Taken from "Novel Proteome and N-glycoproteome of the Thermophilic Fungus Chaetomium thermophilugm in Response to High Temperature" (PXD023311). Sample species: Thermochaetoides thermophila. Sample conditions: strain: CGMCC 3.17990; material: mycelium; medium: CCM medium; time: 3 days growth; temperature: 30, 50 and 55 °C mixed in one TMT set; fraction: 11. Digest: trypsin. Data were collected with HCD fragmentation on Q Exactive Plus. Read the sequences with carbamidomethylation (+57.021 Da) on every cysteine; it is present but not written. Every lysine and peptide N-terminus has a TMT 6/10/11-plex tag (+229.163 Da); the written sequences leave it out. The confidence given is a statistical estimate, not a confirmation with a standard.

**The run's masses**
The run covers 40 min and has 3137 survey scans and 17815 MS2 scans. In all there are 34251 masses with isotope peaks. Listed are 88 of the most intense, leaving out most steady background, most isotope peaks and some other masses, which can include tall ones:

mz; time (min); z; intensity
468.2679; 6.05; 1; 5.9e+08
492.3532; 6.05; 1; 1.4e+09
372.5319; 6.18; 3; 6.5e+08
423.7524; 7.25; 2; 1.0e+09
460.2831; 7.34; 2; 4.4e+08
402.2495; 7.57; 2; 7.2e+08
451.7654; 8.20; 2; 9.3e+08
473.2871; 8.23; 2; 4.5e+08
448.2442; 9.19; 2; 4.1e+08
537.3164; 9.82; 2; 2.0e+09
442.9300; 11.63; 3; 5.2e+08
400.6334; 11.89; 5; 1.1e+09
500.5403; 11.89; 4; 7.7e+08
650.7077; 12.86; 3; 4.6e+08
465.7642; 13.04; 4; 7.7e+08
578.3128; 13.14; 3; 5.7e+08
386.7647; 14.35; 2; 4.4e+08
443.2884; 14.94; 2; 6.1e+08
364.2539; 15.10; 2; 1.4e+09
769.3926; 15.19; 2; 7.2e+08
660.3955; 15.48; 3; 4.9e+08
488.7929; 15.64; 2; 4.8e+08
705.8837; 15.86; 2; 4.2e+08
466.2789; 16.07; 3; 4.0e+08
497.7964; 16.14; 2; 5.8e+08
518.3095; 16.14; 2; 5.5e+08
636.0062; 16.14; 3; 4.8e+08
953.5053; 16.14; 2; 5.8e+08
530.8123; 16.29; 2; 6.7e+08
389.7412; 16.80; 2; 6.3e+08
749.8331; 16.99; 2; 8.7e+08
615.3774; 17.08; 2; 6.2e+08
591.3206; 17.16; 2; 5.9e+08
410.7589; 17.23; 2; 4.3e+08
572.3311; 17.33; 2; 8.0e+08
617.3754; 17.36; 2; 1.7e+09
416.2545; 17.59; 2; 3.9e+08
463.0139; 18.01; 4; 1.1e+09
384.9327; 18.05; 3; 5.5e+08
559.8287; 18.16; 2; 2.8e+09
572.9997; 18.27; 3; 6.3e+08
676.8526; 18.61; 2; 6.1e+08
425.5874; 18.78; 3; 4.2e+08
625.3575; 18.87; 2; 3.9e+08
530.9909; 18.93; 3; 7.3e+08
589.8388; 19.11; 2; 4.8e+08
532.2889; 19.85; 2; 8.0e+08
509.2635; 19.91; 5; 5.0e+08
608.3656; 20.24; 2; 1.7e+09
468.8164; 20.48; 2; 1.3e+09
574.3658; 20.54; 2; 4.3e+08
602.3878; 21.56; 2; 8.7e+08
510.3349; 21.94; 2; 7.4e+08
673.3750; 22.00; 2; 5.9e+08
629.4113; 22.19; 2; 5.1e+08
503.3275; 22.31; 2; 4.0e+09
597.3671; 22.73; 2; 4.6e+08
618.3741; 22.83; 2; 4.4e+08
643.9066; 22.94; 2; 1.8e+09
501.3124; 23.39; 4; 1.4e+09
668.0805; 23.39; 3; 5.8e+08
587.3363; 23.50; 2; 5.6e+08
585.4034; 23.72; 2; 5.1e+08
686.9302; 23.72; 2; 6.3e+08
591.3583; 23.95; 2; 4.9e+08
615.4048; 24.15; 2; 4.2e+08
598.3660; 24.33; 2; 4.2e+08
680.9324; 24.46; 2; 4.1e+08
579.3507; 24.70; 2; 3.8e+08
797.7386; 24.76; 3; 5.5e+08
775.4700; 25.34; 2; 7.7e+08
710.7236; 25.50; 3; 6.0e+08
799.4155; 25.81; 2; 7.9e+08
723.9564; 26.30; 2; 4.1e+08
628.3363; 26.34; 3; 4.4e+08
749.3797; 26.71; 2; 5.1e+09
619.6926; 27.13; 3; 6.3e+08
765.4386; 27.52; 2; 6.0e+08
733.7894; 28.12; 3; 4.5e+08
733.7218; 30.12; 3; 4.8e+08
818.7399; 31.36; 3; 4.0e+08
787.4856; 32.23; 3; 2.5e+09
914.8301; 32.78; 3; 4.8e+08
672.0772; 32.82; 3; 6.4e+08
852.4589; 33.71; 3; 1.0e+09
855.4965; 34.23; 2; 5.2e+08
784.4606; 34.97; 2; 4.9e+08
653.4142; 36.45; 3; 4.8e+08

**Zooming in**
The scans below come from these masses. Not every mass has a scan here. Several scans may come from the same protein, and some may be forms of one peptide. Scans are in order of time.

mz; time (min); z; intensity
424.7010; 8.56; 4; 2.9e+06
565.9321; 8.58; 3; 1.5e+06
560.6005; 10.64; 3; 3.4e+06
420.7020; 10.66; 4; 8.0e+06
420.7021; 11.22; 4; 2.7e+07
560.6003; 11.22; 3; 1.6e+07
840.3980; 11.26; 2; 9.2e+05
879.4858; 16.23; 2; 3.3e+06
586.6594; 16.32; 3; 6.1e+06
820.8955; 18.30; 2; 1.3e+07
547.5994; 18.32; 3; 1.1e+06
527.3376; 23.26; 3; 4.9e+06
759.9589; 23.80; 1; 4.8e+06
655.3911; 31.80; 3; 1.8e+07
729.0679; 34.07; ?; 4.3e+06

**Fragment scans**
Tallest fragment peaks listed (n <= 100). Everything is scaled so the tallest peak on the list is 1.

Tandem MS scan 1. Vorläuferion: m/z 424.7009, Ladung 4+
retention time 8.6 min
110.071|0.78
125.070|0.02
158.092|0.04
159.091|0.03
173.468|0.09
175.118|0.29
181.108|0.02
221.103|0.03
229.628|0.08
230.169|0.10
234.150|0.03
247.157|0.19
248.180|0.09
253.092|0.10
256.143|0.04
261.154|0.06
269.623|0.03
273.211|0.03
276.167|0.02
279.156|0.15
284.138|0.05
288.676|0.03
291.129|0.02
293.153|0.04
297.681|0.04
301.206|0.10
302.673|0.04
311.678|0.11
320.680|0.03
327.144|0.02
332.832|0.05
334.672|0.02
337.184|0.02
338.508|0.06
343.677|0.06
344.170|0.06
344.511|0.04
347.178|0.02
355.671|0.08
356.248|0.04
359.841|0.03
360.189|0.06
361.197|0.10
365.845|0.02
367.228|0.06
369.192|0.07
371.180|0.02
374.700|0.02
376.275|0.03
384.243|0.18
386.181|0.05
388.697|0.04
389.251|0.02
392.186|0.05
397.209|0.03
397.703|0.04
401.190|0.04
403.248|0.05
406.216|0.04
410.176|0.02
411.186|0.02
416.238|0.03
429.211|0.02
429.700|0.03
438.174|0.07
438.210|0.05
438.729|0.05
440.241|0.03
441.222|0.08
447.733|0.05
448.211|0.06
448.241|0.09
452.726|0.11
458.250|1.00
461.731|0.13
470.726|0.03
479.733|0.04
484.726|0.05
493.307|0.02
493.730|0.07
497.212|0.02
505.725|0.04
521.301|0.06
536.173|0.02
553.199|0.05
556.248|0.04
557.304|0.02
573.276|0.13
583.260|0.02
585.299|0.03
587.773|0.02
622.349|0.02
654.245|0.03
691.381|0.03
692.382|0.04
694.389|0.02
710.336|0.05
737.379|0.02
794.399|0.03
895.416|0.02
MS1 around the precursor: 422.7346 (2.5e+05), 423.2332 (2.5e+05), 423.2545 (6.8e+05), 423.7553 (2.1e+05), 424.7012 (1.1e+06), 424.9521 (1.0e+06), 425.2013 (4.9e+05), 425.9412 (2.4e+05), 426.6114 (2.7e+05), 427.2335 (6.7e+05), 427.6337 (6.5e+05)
Candidate: AM[Oxidation]HTN[Deamidated]GQHDPWR
Match probability: 99%
Protein: Serine-type peptidase-like protein (CTHT_0045610, G0S9E9, Chaetomium thermophilum)
Ion assignments: 175.118 is y1, 361.197 is y2, 458.250 is y3, 229.628 is y3^2, 573.276 is y4, 710.336 is y5, 355.671 is y5^2, 895.416 is y7, 448.211 is y7^2, 505.725 is y8^2, 556.248 is y9^2, 301.206 is b1, 448.241 is b2, 585.299 is b3, 293.153 is b3^2, 343.677 is b4^2, 401.190 is b5^2, 429.700 is b6^2, 493.730 is b7^2, 158.092 is y1-17, 344.170 is y2-17, 440.241 is y3-18, 441.222 is y3-17, 411.186 is y6-17^2, 497.212 is y8-17^2, 384.243 is b2-64, 521.301 is b3-64, 622.349 is b4-64, 334.672 is b4-18^2, 737.379 is b5-64, 392.186 is b5-18^2, 794.399 is b6-64, 484.726 is b7-18^2, 273.211 is a1, 557.304 is a3, 253.092 is int HD, 256.143 is int PW-28, 284.138 is int PW, 438.174 is int N[Deamidated]GQH, 110.071 is H immonium, 159.091 is W immonium, 230.169 is intact tag

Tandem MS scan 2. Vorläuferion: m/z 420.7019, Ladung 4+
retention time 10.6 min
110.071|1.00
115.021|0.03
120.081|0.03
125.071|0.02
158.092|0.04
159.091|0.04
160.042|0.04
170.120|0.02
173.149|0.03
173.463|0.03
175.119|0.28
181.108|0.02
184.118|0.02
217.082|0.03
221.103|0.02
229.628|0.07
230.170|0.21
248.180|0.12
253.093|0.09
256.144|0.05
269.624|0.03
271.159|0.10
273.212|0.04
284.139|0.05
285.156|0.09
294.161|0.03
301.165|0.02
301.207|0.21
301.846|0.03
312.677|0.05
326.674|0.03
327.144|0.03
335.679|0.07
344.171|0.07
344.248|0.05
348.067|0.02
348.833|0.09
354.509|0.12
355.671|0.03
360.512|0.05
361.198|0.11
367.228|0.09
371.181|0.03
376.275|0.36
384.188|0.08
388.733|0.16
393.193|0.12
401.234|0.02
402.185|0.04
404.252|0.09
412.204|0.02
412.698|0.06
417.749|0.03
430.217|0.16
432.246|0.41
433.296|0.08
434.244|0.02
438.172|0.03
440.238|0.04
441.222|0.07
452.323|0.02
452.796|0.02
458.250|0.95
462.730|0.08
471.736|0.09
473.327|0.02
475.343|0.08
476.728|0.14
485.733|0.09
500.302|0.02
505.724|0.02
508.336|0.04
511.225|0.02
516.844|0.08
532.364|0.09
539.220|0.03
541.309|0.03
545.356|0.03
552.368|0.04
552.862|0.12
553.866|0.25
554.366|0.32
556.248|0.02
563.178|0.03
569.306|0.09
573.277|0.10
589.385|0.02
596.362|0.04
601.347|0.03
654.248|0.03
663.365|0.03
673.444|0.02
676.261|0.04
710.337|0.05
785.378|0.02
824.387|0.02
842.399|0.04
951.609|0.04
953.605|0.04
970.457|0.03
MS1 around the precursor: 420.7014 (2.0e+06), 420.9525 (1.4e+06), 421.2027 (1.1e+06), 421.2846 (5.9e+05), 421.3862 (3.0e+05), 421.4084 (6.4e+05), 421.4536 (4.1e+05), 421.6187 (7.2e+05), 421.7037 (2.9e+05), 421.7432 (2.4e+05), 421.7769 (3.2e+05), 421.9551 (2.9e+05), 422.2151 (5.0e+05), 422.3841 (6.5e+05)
Against scan 1, the neutral mass is about 16.00 Da lighter. Recurring here: that scan's y2, y3, y3^2, y4, y5, y5^2, y8^2 and y9^2. Shifted by that mass, divided by the ion's charge: scan 1's b2 to 432.246, b3 to 569.306, b3^2 to 285.156, b4^2 to 335.679, b5^2 to 393.193.
Candidate: AMHTN[Deamidated]GQHDPWR
Match probability: 99%
Protein: Serine-type peptidase-like protein (CTHT_0045610, G0S9E9, Chaetomium thermophilum)
Ion assignments: 175.119 is y1, 361.198 is y2, 458.250 is y3, 229.628 is y3^2, 573.277 is y4, 710.337 is y5, 355.671 is y5^2, 505.724 is y8^2, 556.248 is y9^2, 301.207 is b1, 432.246 is b2, 569.306 is b3, 285.156 is b3^2, 335.679 is b4^2, 785.378 is b5, 393.193 is b5^2, 842.399 is b6, 970.457 is b7, 485.733 is b7^2, 158.092 is y1-17, 344.171 is y2-17, 440.238 is y3-18, 441.222 is y3-17, 326.674 is b4-18^2, 384.188 is b5-18^2, 824.387 is b6-18, 412.698 is b6-18^2, 476.728 is b7-18^2, 273.212 is a1, 404.252 is a2, 541.309 is a3, 217.082 is int TN[Deamidated], 253.093 is int HD, 256.144 is int PW-28, 284.139 is int PW, 438.172 is int N[Deamidated]GQH, 110.071 is H immonium, 159.091 is W immonium, 230.170 is intact tag

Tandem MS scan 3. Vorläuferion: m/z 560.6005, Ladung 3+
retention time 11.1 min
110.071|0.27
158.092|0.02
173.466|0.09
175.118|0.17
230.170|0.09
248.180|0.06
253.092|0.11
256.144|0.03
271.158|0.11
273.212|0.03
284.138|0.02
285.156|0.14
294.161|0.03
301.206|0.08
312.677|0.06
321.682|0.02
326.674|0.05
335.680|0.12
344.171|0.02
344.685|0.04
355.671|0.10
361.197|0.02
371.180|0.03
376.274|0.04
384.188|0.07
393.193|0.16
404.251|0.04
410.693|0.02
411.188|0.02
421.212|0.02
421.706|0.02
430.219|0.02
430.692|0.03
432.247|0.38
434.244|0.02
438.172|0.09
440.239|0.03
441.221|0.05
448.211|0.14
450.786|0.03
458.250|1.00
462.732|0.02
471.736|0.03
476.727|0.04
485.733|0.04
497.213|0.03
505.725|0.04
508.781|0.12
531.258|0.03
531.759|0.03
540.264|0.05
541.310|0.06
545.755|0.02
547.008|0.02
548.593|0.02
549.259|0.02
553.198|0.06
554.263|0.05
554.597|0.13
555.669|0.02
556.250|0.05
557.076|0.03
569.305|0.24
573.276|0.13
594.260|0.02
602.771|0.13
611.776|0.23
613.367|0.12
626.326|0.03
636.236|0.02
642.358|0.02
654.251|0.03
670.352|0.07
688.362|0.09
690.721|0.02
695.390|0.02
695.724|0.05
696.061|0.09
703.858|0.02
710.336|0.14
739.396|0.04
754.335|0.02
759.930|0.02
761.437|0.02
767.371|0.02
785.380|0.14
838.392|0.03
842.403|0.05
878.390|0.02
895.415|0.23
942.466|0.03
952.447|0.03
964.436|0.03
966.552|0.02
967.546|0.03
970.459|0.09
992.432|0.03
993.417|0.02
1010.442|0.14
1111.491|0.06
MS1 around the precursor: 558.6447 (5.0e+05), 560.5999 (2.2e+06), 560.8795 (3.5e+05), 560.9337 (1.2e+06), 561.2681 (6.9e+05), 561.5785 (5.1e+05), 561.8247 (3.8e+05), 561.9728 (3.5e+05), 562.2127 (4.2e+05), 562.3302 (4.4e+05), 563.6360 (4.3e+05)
Same neutral mass as scan 2, in a different charge state. The peaks in common include that scan's y1, y2, y3, y4, y5, y5^2, y8^2 and y9^2.
Candidate: AMHTN[Deamidated]GQHDPWR
Match probability: 99%
Protein: Serine-type peptidase-like protein (CTHT_0045610, G0S9E9, Chaetomium thermophilum)
Ion assignments: 175.118 is y1, 361.197 is y2, 458.250 is y3, 573.276 is y4, 710.336 is y5, 355.671 is y5^2, 838.392 is y6, 895.415 is y7, 448.211 is y7^2, 1010.442 is y8, 505.725 is y8^2, 1111.491 is y9, 556.250 is y9^2, 301.206 is b1, 432.247 is b2, 569.305 is b3, 285.156 is b3^2, 670.352 is b4, 335.680 is b4^2, 785.380 is b5, 393.193 is b5^2, 842.403 is b6, 421.706 is b6^2, 970.459 is b7, 485.733 is b7^2, 554.263 is b8^2, 611.776 is b9^2, 158.092 is y1-17, 344.171 is y2-17, 440.239 is y3-18, 441.221 is y3-17, 410.693 is y6-18^2, 411.188 is y6-17^2, 878.390 is y7-17, 992.432 is y8-18, 993.417 is y8-17, 497.213 is y8-17^2, 326.674 is b4-18^2, 767.371 is b5-18, 384.188 is b5-18^2, 952.447 is b7-18, 476.727 is b7-18^2, 602.771 is b9-18^2, 273.212 is a1, 404.251 is a2, 541.310 is a3, 642.358 is a4, 942.466 is a7, 554.597 is prec-18^3, 253.092 is int HD, 256.144 is int PW-28, 284.138 is int PW, 438.172 is int N[Deamidated]GQH, 110.071 is H immonium, 230.170 is intact tag

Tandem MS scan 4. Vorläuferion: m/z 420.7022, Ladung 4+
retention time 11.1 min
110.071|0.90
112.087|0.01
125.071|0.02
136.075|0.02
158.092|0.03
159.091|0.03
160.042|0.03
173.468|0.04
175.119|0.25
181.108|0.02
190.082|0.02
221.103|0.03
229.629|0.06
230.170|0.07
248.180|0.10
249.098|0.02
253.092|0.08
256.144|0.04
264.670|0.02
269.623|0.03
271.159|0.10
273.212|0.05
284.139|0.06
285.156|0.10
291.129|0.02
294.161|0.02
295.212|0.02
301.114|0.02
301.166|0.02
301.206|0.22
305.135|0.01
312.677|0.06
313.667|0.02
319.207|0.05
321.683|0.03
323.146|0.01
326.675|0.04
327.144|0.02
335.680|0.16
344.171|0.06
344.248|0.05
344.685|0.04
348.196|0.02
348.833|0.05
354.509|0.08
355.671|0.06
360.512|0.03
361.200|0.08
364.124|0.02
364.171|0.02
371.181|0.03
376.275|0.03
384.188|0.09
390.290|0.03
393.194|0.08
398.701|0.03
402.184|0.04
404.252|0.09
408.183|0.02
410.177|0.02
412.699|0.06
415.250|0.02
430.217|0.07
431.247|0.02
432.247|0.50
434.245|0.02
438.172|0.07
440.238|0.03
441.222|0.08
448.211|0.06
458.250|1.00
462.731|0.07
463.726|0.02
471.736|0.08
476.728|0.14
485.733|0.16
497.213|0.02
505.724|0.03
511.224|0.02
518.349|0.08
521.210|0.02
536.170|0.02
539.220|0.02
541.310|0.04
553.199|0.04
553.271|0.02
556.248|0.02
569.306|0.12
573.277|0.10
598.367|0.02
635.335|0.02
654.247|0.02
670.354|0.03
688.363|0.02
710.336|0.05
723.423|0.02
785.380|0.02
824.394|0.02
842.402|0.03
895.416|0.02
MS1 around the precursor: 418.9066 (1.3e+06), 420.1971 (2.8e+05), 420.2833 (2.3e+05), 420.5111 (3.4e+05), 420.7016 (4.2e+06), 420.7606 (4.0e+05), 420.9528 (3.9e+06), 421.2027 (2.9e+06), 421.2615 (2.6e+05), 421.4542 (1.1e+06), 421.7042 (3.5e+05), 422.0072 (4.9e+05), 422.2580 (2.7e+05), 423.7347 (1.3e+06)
The same neutral mass as scan 3, at another charge and at about the same time. Shared peaks include that scan's y3, y4, y5, y5^2, y7, y7^2, y8^2 and y9^2.
Candidate: AMHTN[Deamidated]GQHDPWR
Match probability: 99%
Protein: Serine-type peptidase-like protein (CTHT_0045610, G0S9E9, Chaetomium thermophilum)
Ion assignments: 175.119 is y1, 361.200 is y2, 458.250 is y3, 229.629 is y3^2, 573.277 is y4, 710.336 is y5, 355.671 is y5^2, 895.416 is y7, 448.211 is y7^2, 505.724 is y8^2, 556.248 is y9^2, 301.206 is b1, 432.247 is b2, 569.306 is b3, 285.156 is b3^2, 670.354 is b4, 335.680 is b4^2, 785.380 is b5, 393.194 is b5^2, 842.402 is b6, 485.733 is b7^2, 408.183 is b9^3, 158.092 is y1-17, 344.171 is y2-17, 440.238 is y3-18, 441.222 is y3-17, 497.213 is y8-17^2, 326.675 is b4-18^2, 384.188 is b5-18^2, 824.394 is b6-18, 412.699 is b6-18^2, 476.728 is b7-18^2, 273.212 is a1, 404.252 is a2, 541.310 is a3, 253.092 is int HD, 256.144 is int PW-28, 284.139 is int PW, 301.114 is int N[Deamidated]GQ, 323.146 is int GQH, 438.172 is int N[Deamidated]GQH, 110.071 is H immonium, 112.087 is R-17 immonium, 159.091 is W immonium, 230.170 is intact tag

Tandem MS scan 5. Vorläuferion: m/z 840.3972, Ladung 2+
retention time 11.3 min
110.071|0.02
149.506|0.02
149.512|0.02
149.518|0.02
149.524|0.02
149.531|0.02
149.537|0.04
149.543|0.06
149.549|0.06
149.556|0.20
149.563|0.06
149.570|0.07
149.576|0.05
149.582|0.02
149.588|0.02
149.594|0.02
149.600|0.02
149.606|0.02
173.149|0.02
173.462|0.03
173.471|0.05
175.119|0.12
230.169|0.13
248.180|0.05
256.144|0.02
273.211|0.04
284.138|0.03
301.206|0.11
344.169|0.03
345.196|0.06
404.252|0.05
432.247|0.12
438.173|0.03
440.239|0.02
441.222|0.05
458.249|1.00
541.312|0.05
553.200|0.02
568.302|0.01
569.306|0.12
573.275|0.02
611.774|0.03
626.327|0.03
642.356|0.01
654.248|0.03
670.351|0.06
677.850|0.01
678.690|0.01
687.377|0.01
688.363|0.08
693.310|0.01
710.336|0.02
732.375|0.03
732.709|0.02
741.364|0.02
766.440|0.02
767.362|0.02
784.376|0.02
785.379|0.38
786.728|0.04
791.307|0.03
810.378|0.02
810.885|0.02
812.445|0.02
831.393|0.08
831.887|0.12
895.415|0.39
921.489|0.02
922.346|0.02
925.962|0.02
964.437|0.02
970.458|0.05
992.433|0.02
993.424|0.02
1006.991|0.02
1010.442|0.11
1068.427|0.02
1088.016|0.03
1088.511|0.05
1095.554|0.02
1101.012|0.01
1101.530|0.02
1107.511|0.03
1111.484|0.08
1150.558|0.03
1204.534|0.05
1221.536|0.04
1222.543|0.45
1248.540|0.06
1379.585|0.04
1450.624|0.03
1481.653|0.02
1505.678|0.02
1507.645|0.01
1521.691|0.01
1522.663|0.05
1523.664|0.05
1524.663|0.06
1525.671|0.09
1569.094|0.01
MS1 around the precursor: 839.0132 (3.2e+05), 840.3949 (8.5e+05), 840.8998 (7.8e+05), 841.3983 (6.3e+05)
The same neutral mass as scan 4, at another charge and at about the same time. The peaks in common include scan 4's b3, b4, b5, y1, y3, y4, y5 and y7.
Candidate: AMHTN[Deamidated]GQHDPWR
Match probability: 99%
Protein: Serine-type peptidase-like protein (CTHT_0045610, G0S9E9, Chaetomium thermophilum)
Ion assignments: 175.119 is y1, 458.249 is y3, 573.275 is y4, 710.336 is y5, 895.415 is y7, 1010.442 is y8, 1111.484 is y9, 1248.540 is y10, 1379.585 is y11, 301.206 is b1, 432.247 is b2, 569.306 is b3, 670.351 is b4, 785.379 is b5, 970.458 is b7, 1107.511 is b8, 1222.543 is b9, 611.774 is b9^2, 1505.678 is b11, 344.169 is y2-17, 440.239 is y3-18, 441.222 is y3-17, 693.310 is y5-17, 992.433 is y8-18, 767.362 is b5-18, 1204.534 is b9-18, 273.211 is a1, 404.252 is a2, 541.312 is a3, 642.356 is a4, 831.393 is prec-18^2, 831.887 is prec-17^2, 256.144 is int PW-28, 284.138 is int PW, 438.173 is int N[Deamidated]GQH, 110.071 is H immonium, 230.169 is intact tag

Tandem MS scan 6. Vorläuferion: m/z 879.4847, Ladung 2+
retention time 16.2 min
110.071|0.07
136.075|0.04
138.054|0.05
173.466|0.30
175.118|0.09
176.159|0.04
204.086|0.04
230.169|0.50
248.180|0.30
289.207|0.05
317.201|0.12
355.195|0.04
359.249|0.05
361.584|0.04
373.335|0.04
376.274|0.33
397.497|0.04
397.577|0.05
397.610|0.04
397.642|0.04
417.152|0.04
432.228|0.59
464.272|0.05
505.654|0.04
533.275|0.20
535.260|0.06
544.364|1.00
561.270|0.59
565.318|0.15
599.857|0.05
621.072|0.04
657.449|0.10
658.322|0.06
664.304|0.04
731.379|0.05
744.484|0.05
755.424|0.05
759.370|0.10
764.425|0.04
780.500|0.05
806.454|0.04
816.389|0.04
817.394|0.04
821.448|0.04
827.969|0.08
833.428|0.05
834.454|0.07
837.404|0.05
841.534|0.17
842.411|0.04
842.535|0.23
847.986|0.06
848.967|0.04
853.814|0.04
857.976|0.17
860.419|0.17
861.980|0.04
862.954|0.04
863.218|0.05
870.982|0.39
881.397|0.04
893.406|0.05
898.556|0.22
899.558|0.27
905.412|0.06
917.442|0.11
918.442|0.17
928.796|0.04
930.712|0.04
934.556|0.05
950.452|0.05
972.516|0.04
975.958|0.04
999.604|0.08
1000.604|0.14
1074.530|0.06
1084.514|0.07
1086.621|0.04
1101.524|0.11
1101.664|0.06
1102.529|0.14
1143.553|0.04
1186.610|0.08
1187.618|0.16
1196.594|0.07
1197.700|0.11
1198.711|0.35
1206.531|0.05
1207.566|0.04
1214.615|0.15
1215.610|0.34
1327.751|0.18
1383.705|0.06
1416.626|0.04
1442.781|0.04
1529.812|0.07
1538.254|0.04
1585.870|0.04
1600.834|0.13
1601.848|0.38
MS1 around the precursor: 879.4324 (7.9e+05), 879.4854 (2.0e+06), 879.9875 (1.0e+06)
Candidate: SDEPTTGPSLPAK
Match probability: 99%
Protein: AMP deaminase (CTHT_0003200, G0RZJ7, Chaetomium thermophilum)
Ion assignments: 376.274 is y1, 544.364 is y3, 657.449 is y4, 744.484 is y5, 841.534 is y6, 898.556 is y7, 999.604 is y8, 1197.700 is y10, 317.201 is b1, 432.228 is b2, 561.270 is b3, 658.322 is b4, 759.370 is b5, 860.419 is b6, 917.442 is b7, 1101.524 is b9, 1214.615 is b10, 359.249 is y1-17, 842.411 is b6-18, 1196.594 is b10-18, 289.207 is a1, 533.275 is a3, 731.379 is a5, 1186.610 is a10, 870.982 is prec-17^2, 355.195 is int GPSL, 230.169 is intact tag, 1102.529 is b9 M+1

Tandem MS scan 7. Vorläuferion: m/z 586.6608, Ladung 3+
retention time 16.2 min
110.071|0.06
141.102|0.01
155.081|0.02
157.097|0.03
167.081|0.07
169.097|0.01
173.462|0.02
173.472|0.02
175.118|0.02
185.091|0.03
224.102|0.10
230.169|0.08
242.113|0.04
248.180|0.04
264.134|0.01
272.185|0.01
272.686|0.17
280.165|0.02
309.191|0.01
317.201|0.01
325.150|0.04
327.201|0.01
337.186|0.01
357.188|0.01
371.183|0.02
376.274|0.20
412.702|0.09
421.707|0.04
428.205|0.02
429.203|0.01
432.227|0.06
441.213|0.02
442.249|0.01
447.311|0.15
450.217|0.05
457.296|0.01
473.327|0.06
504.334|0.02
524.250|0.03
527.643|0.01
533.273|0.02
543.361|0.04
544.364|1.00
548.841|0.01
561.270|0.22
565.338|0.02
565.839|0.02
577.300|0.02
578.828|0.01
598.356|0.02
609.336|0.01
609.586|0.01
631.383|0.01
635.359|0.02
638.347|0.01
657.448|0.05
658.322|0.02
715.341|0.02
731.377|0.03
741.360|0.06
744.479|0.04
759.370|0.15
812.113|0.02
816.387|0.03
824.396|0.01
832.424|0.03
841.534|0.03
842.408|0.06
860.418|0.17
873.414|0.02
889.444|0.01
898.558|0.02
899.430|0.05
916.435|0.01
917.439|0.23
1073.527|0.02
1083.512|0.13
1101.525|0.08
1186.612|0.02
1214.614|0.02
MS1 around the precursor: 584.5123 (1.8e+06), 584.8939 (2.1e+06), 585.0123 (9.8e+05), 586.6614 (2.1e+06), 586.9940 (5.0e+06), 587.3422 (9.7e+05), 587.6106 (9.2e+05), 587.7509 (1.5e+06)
Same neutral mass as scan 6, in a different charge state and at about the same time. Shared peaks include that scan's b9, b10, y1, y3, y4, y5, y6 and y7.
Candidate: SDEPTTGPSLPAK
Match probability: 99%
Protein: AMP deaminase (CTHT_0003200, G0RZJ7, Chaetomium thermophilum)
Ion assignments: 376.274 is y1, 447.311 is y2, 544.364 is y3, 272.686 is y3^2, 657.448 is y4, 744.479 is y5, 841.534 is y6, 898.558 is y7, 317.201 is b1, 432.227 is b2, 561.270 is b3, 658.322 is b4, 759.370 is b5, 860.418 is b6, 917.439 is b7, 1101.525 is b9, 1214.614 is b10, 741.360 is b5-18, 842.408 is b6-18, 899.430 is b7-18, 1083.512 is b9-18, 533.273 is a3, 731.377 is a5, 832.424 is a6, 889.444 is a7, 1073.527 is a9, 1186.612 is a10, 141.102 is int PA-28, 155.081 is int GP, 157.097 is int PS-28, 167.081 is int PS-18, 169.097 is int PA, 185.091 is int PS, 224.102 is int GPS-18, 242.113 is int GPS, 230.169 is intact tag

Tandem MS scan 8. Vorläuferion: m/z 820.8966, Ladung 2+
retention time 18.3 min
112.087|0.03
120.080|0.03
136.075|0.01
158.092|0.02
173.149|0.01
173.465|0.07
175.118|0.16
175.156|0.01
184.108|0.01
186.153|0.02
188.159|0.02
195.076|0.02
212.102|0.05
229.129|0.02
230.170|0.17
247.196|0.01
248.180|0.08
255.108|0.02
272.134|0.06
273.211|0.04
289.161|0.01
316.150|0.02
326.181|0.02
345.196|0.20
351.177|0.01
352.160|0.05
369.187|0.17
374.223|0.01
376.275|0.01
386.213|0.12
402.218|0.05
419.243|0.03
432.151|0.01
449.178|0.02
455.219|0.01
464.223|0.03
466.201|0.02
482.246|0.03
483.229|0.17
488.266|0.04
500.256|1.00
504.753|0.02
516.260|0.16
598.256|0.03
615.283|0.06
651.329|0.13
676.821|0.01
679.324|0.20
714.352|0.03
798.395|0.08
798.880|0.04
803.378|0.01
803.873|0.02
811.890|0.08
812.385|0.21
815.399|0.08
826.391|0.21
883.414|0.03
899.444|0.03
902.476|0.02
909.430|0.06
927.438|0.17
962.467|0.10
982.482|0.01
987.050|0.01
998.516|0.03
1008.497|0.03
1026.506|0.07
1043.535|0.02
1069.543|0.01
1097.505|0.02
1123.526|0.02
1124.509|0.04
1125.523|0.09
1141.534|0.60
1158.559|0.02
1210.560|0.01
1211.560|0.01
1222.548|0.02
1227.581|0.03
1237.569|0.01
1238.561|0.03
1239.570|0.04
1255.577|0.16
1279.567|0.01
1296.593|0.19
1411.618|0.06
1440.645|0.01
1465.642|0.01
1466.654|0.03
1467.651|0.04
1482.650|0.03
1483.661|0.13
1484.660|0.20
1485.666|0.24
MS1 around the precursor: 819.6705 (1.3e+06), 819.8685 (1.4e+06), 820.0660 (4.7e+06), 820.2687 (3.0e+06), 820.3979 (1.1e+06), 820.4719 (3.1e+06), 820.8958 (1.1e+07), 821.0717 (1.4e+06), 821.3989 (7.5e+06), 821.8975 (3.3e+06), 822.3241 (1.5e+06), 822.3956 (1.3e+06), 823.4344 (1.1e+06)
Candidate: N[Deamidated]GNYFTVDNPNR
Match probability: 99%
Protein: trimethyllysine dioxygenase (CTHT_0067480, G0SGT3, Chaetomium thermophilum)
Ion assignments: 175.118 is y1, 289.161 is y2, 386.213 is y3, 500.256 is y4, 615.283 is y5, 714.352 is y6, 815.399 is y7, 962.467 is y8, 1125.523 is y9, 1239.570 is y10, 1296.593 is y11, 345.196 is b1, 402.218 is b2, 516.260 is b3, 679.324 is b4, 826.391 is b5, 927.438 is b6, 1026.506 is b7, 1141.534 is b8, 1255.577 is b9, 158.092 is y1-17, 272.134 is y2-17, 369.187 is y3-17, 482.246 is y4-18, 483.229 is y4-17, 598.256 is y5-17, 1222.548 is y10-17, 1279.567 is y11-17, 909.430 is b6-18, 1008.497 is b7-18, 1123.526 is b8-18, 1124.509 is b8-17, 1237.569 is b9-18, 374.223 is a2, 488.266 is a3, 651.329 is a4, 798.395 is a5, 899.444 is a6, 998.516 is a7, 1227.581 is a9, 811.890 is prec-18^2, 812.385 is prec-17^2, 184.108 is int NP-28, 212.102 is int NP, 316.150 is int TVD, 112.087 is R-17 immonium, 120.080 is F immonium, 136.075 is Y immonium, 230.170 is intact tag

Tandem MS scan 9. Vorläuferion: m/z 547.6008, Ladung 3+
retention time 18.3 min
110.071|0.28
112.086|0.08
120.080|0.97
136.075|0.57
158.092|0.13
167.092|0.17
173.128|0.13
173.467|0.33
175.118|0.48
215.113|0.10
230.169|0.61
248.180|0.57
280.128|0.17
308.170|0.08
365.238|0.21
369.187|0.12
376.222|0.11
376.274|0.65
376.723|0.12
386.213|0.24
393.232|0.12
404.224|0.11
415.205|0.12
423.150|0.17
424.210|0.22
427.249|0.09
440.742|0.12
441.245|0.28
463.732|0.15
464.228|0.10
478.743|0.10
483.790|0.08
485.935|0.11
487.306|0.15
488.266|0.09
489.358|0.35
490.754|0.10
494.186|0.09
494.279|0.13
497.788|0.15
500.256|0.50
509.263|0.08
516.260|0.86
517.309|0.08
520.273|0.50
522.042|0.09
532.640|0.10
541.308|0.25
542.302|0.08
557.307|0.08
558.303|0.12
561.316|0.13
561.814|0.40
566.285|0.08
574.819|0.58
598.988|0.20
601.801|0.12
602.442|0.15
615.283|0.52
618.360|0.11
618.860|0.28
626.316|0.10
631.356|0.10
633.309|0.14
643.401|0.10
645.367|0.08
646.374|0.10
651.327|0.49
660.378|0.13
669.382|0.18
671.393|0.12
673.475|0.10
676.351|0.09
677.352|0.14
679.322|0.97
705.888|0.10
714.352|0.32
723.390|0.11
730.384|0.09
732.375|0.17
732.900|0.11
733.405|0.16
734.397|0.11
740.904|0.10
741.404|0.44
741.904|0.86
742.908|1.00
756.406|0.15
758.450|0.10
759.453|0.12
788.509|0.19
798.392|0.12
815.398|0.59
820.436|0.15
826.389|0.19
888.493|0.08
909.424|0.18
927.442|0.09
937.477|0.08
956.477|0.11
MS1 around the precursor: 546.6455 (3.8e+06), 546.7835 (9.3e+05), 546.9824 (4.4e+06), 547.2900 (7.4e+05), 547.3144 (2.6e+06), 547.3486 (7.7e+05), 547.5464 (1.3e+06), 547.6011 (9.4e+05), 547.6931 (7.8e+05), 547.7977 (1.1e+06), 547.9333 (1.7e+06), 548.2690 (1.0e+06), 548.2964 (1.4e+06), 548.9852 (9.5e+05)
Same neutral mass as scan 8, at another charge and at about the same time. The peaks in common include that scan's b5, b6, y1, y3, y4, y5, y6 and y7.
Candidate: N[Deamidated]GNYFTVDNPNR
Match probability: 80%
Could also be: NGN[Deamidated]YFTVDNPNR, probability 20%
The site of the modification is ambiguous.
Protein: trimethyllysine dioxygenase (CTHT_0067480, G0SGT3, Chaetomium thermophilum)
Ion assignments under the best match: 175.118 is y1, 386.213 is y3, 500.256 is y4, 615.283 is y5, 714.352 is y6, 815.398 is y7, 516.260 is b3, 679.322 is b4, 826.389 is b5, 927.442 is b6, 158.092 is y1-17, 369.187 is y3-17, 909.424 is b6-18, 488.266 is a3, 651.327 is a4, 798.392 is a5, 112.086 is R-17 immonium, 120.080 is F immonium, 136.075 is Y immonium, 230.169 is intact tag

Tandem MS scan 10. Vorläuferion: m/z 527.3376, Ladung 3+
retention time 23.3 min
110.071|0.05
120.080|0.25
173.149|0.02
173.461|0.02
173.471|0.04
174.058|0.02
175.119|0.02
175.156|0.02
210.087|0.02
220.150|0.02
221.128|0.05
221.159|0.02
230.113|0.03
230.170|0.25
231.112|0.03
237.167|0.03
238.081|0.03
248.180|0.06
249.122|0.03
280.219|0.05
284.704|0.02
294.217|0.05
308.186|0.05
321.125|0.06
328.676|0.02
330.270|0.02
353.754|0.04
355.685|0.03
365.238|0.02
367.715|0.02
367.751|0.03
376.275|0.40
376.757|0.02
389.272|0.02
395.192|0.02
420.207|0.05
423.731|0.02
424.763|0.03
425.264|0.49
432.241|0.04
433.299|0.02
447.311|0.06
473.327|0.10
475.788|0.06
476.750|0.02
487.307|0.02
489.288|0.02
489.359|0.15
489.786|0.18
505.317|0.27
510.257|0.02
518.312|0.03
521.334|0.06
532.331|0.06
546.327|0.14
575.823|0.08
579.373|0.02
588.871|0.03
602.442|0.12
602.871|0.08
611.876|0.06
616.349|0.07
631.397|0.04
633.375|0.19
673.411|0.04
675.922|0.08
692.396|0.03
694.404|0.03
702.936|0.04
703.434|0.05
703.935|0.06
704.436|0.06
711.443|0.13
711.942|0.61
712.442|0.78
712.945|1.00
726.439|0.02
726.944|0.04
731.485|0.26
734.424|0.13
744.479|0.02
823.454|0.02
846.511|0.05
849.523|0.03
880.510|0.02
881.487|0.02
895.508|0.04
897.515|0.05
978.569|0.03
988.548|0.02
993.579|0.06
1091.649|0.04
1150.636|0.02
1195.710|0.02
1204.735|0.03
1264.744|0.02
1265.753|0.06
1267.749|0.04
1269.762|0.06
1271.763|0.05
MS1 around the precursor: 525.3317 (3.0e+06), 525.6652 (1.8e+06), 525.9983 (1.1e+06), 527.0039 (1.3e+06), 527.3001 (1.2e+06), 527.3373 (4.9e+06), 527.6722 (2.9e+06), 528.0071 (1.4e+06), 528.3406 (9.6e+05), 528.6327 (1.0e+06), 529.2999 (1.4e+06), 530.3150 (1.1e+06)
Candidate: KFDELLK
Match probability: 99%
Protein: trimethyllysine dioxygenase (CTHT_0067480, G0SGT3, Chaetomium thermophilum)
Ion assignments: 376.275 is y1, 489.359 is y2, 602.442 is y3, 731.485 is y4, 846.511 is y5, 993.579 is y6, 294.217 is b1^2, 367.751 is b2^2, 849.523 is b3, 425.264 is b3^2, 978.569 is b4, 489.786 is b4^2, 1091.649 is b5, 546.327 is b5^2, 1204.735 is b6, 602.871 is b6^2, 521.334 is prec-18^3, 120.080 is F immonium, 230.170 is intact tag

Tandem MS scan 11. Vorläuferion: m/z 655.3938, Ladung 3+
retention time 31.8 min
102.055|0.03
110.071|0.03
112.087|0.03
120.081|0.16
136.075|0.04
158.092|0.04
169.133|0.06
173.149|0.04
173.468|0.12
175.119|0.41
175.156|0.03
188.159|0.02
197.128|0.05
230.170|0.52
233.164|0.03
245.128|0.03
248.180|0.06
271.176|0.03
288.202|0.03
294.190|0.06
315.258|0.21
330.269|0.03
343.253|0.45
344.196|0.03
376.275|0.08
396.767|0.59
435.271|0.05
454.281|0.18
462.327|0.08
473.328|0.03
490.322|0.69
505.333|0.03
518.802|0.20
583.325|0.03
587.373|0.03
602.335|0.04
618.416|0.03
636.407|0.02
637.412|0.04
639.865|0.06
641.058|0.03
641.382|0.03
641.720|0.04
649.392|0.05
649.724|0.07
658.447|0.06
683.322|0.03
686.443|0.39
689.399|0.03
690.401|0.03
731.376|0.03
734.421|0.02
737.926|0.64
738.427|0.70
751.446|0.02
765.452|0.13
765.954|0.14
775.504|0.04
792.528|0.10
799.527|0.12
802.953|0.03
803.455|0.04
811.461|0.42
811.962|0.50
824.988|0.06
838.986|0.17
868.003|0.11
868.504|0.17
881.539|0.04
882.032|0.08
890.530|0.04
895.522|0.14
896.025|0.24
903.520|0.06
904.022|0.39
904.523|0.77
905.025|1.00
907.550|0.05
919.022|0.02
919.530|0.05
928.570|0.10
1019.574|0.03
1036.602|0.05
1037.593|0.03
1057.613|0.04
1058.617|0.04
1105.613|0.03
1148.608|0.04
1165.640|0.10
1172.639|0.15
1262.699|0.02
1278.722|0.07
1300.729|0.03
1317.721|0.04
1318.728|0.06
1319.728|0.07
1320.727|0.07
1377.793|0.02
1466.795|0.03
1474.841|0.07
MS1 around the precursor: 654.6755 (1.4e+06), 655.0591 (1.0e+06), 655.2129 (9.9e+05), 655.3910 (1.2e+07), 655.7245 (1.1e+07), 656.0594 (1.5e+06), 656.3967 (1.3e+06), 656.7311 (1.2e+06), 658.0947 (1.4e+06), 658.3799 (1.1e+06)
Candidate: LFPVIEEDKFLR
Match probability: 99%
Protein: trimethyllysine dioxygenase (CTHT_0067480, G0SGT3, Chaetomium thermophilum)
Ion assignments: 175.119 is y1, 288.202 is y2, 435.271 is y3, 792.528 is y4, 396.767 is y4^2, 907.550 is y5, 454.281 is y5^2, 1036.602 is y6, 518.802 is y6^2, 1165.640 is y7, 583.325 is y7^2, 1278.722 is y8, 639.865 is y8^2, 1377.793 is y9, 689.399 is y9^2, 1474.841 is y10, 737.926 is y10^2, 811.461 is y11^2, 343.253 is b1, 490.322 is b2, 587.373 is b3, 686.443 is b4, 799.527 is b5, 928.570 is b6, 1057.613 is b7, 1172.639 is b8, 765.452 is b9^2, 838.986 is b10^2, 895.522 is b11^2, 158.092 is y1-17, 271.176 is y2-17, 775.504 is y4-17, 890.530 is y5-17, 1019.574 is y6-17, 1148.608 is y7-17, 802.953 is y11-17^2, 315.258 is a1, 462.327 is a2, 658.447 is a4, 649.392 is prec-18^3, 169.133 is int PV-28, 197.128 is int PV, 245.128 is int FP, 344.196 is int FPV, 505.333 is int KF, 602.335 is int EDK, 618.416 is int KFL, 683.322 is int PVIEED, 731.376 is int EEDK, 102.055 is E immonium, 112.087 is R-17 immonium, 120.081 is F immonium, 230.170 is intact tag, 649.724 is prec-18^3 M+1, 738.427 is y10^2 M+1, 765.954 is b9^2 M+1, 803.455 is y11-17^2 M+1, 811.962 is y11^2 M+1, 896.025 is b11^2 M+1, 1058.617 is b7 M+1

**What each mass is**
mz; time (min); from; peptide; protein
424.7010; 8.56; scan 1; AM[Oxidation]HTN[Deamidated]GQHDPWR; Serine-type peptidase-like protein (G0S9E9)
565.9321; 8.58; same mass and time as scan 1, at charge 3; AM[Oxidation]HTN[Deamidated]GQHDPWR; Serine-type peptidase-like protein (G0S9E9)
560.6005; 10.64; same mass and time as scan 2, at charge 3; AMHTN[Deamidated]GQHDPWR; Serine-type peptidase-like protein (G0S9E9)
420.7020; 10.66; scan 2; AMHTN[Deamidated]GQHDPWR; Serine-type peptidase-like protein (G0S9E9)
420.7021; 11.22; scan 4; AMHTN[Deamidated]GQHDPWR; Serine-type peptidase-like protein (G0S9E9)
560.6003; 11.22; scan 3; AMHTN[Deamidated]GQHDPWR; Serine-type peptidase-like protein (G0S9E9)
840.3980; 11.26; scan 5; AMHTN[Deamidated]GQHDPWR; Serine-type peptidase-like protein (G0S9E9)
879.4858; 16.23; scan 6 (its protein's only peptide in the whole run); SDEPTTGPSLPAK; AMP deaminase (G0RZJ7) (rests on one peptide)
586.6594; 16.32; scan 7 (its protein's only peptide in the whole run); SDEPTTGPSLPAK; AMP deaminase (G0RZJ7) (rests on one peptide)
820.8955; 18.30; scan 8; N[Deamidated]GNYFTVDNPNR; trimethyllysine dioxygenase (G0SGT3)
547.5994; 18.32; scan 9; N[Deamidated]GNYFTVDNPNR (site uncertain); trimethyllysine dioxygenase (G0SGT3)
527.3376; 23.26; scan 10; KFDELLK; trimethyllysine dioxygenase (G0SGT3)
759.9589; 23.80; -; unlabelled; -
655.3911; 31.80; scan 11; LFPVIEEDKFLR; trimethyllysine dioxygenase (G0SGT3)
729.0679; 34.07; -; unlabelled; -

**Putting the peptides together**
- Scans 8, 9, 10 and 11: 3 peptides of trimethyllysine dioxygenase (CTHT_0067480, G0SGT3, Chaetomium thermophilum). These scans cover residues 84-95, 364-375 and 408-414 of its 480 residues.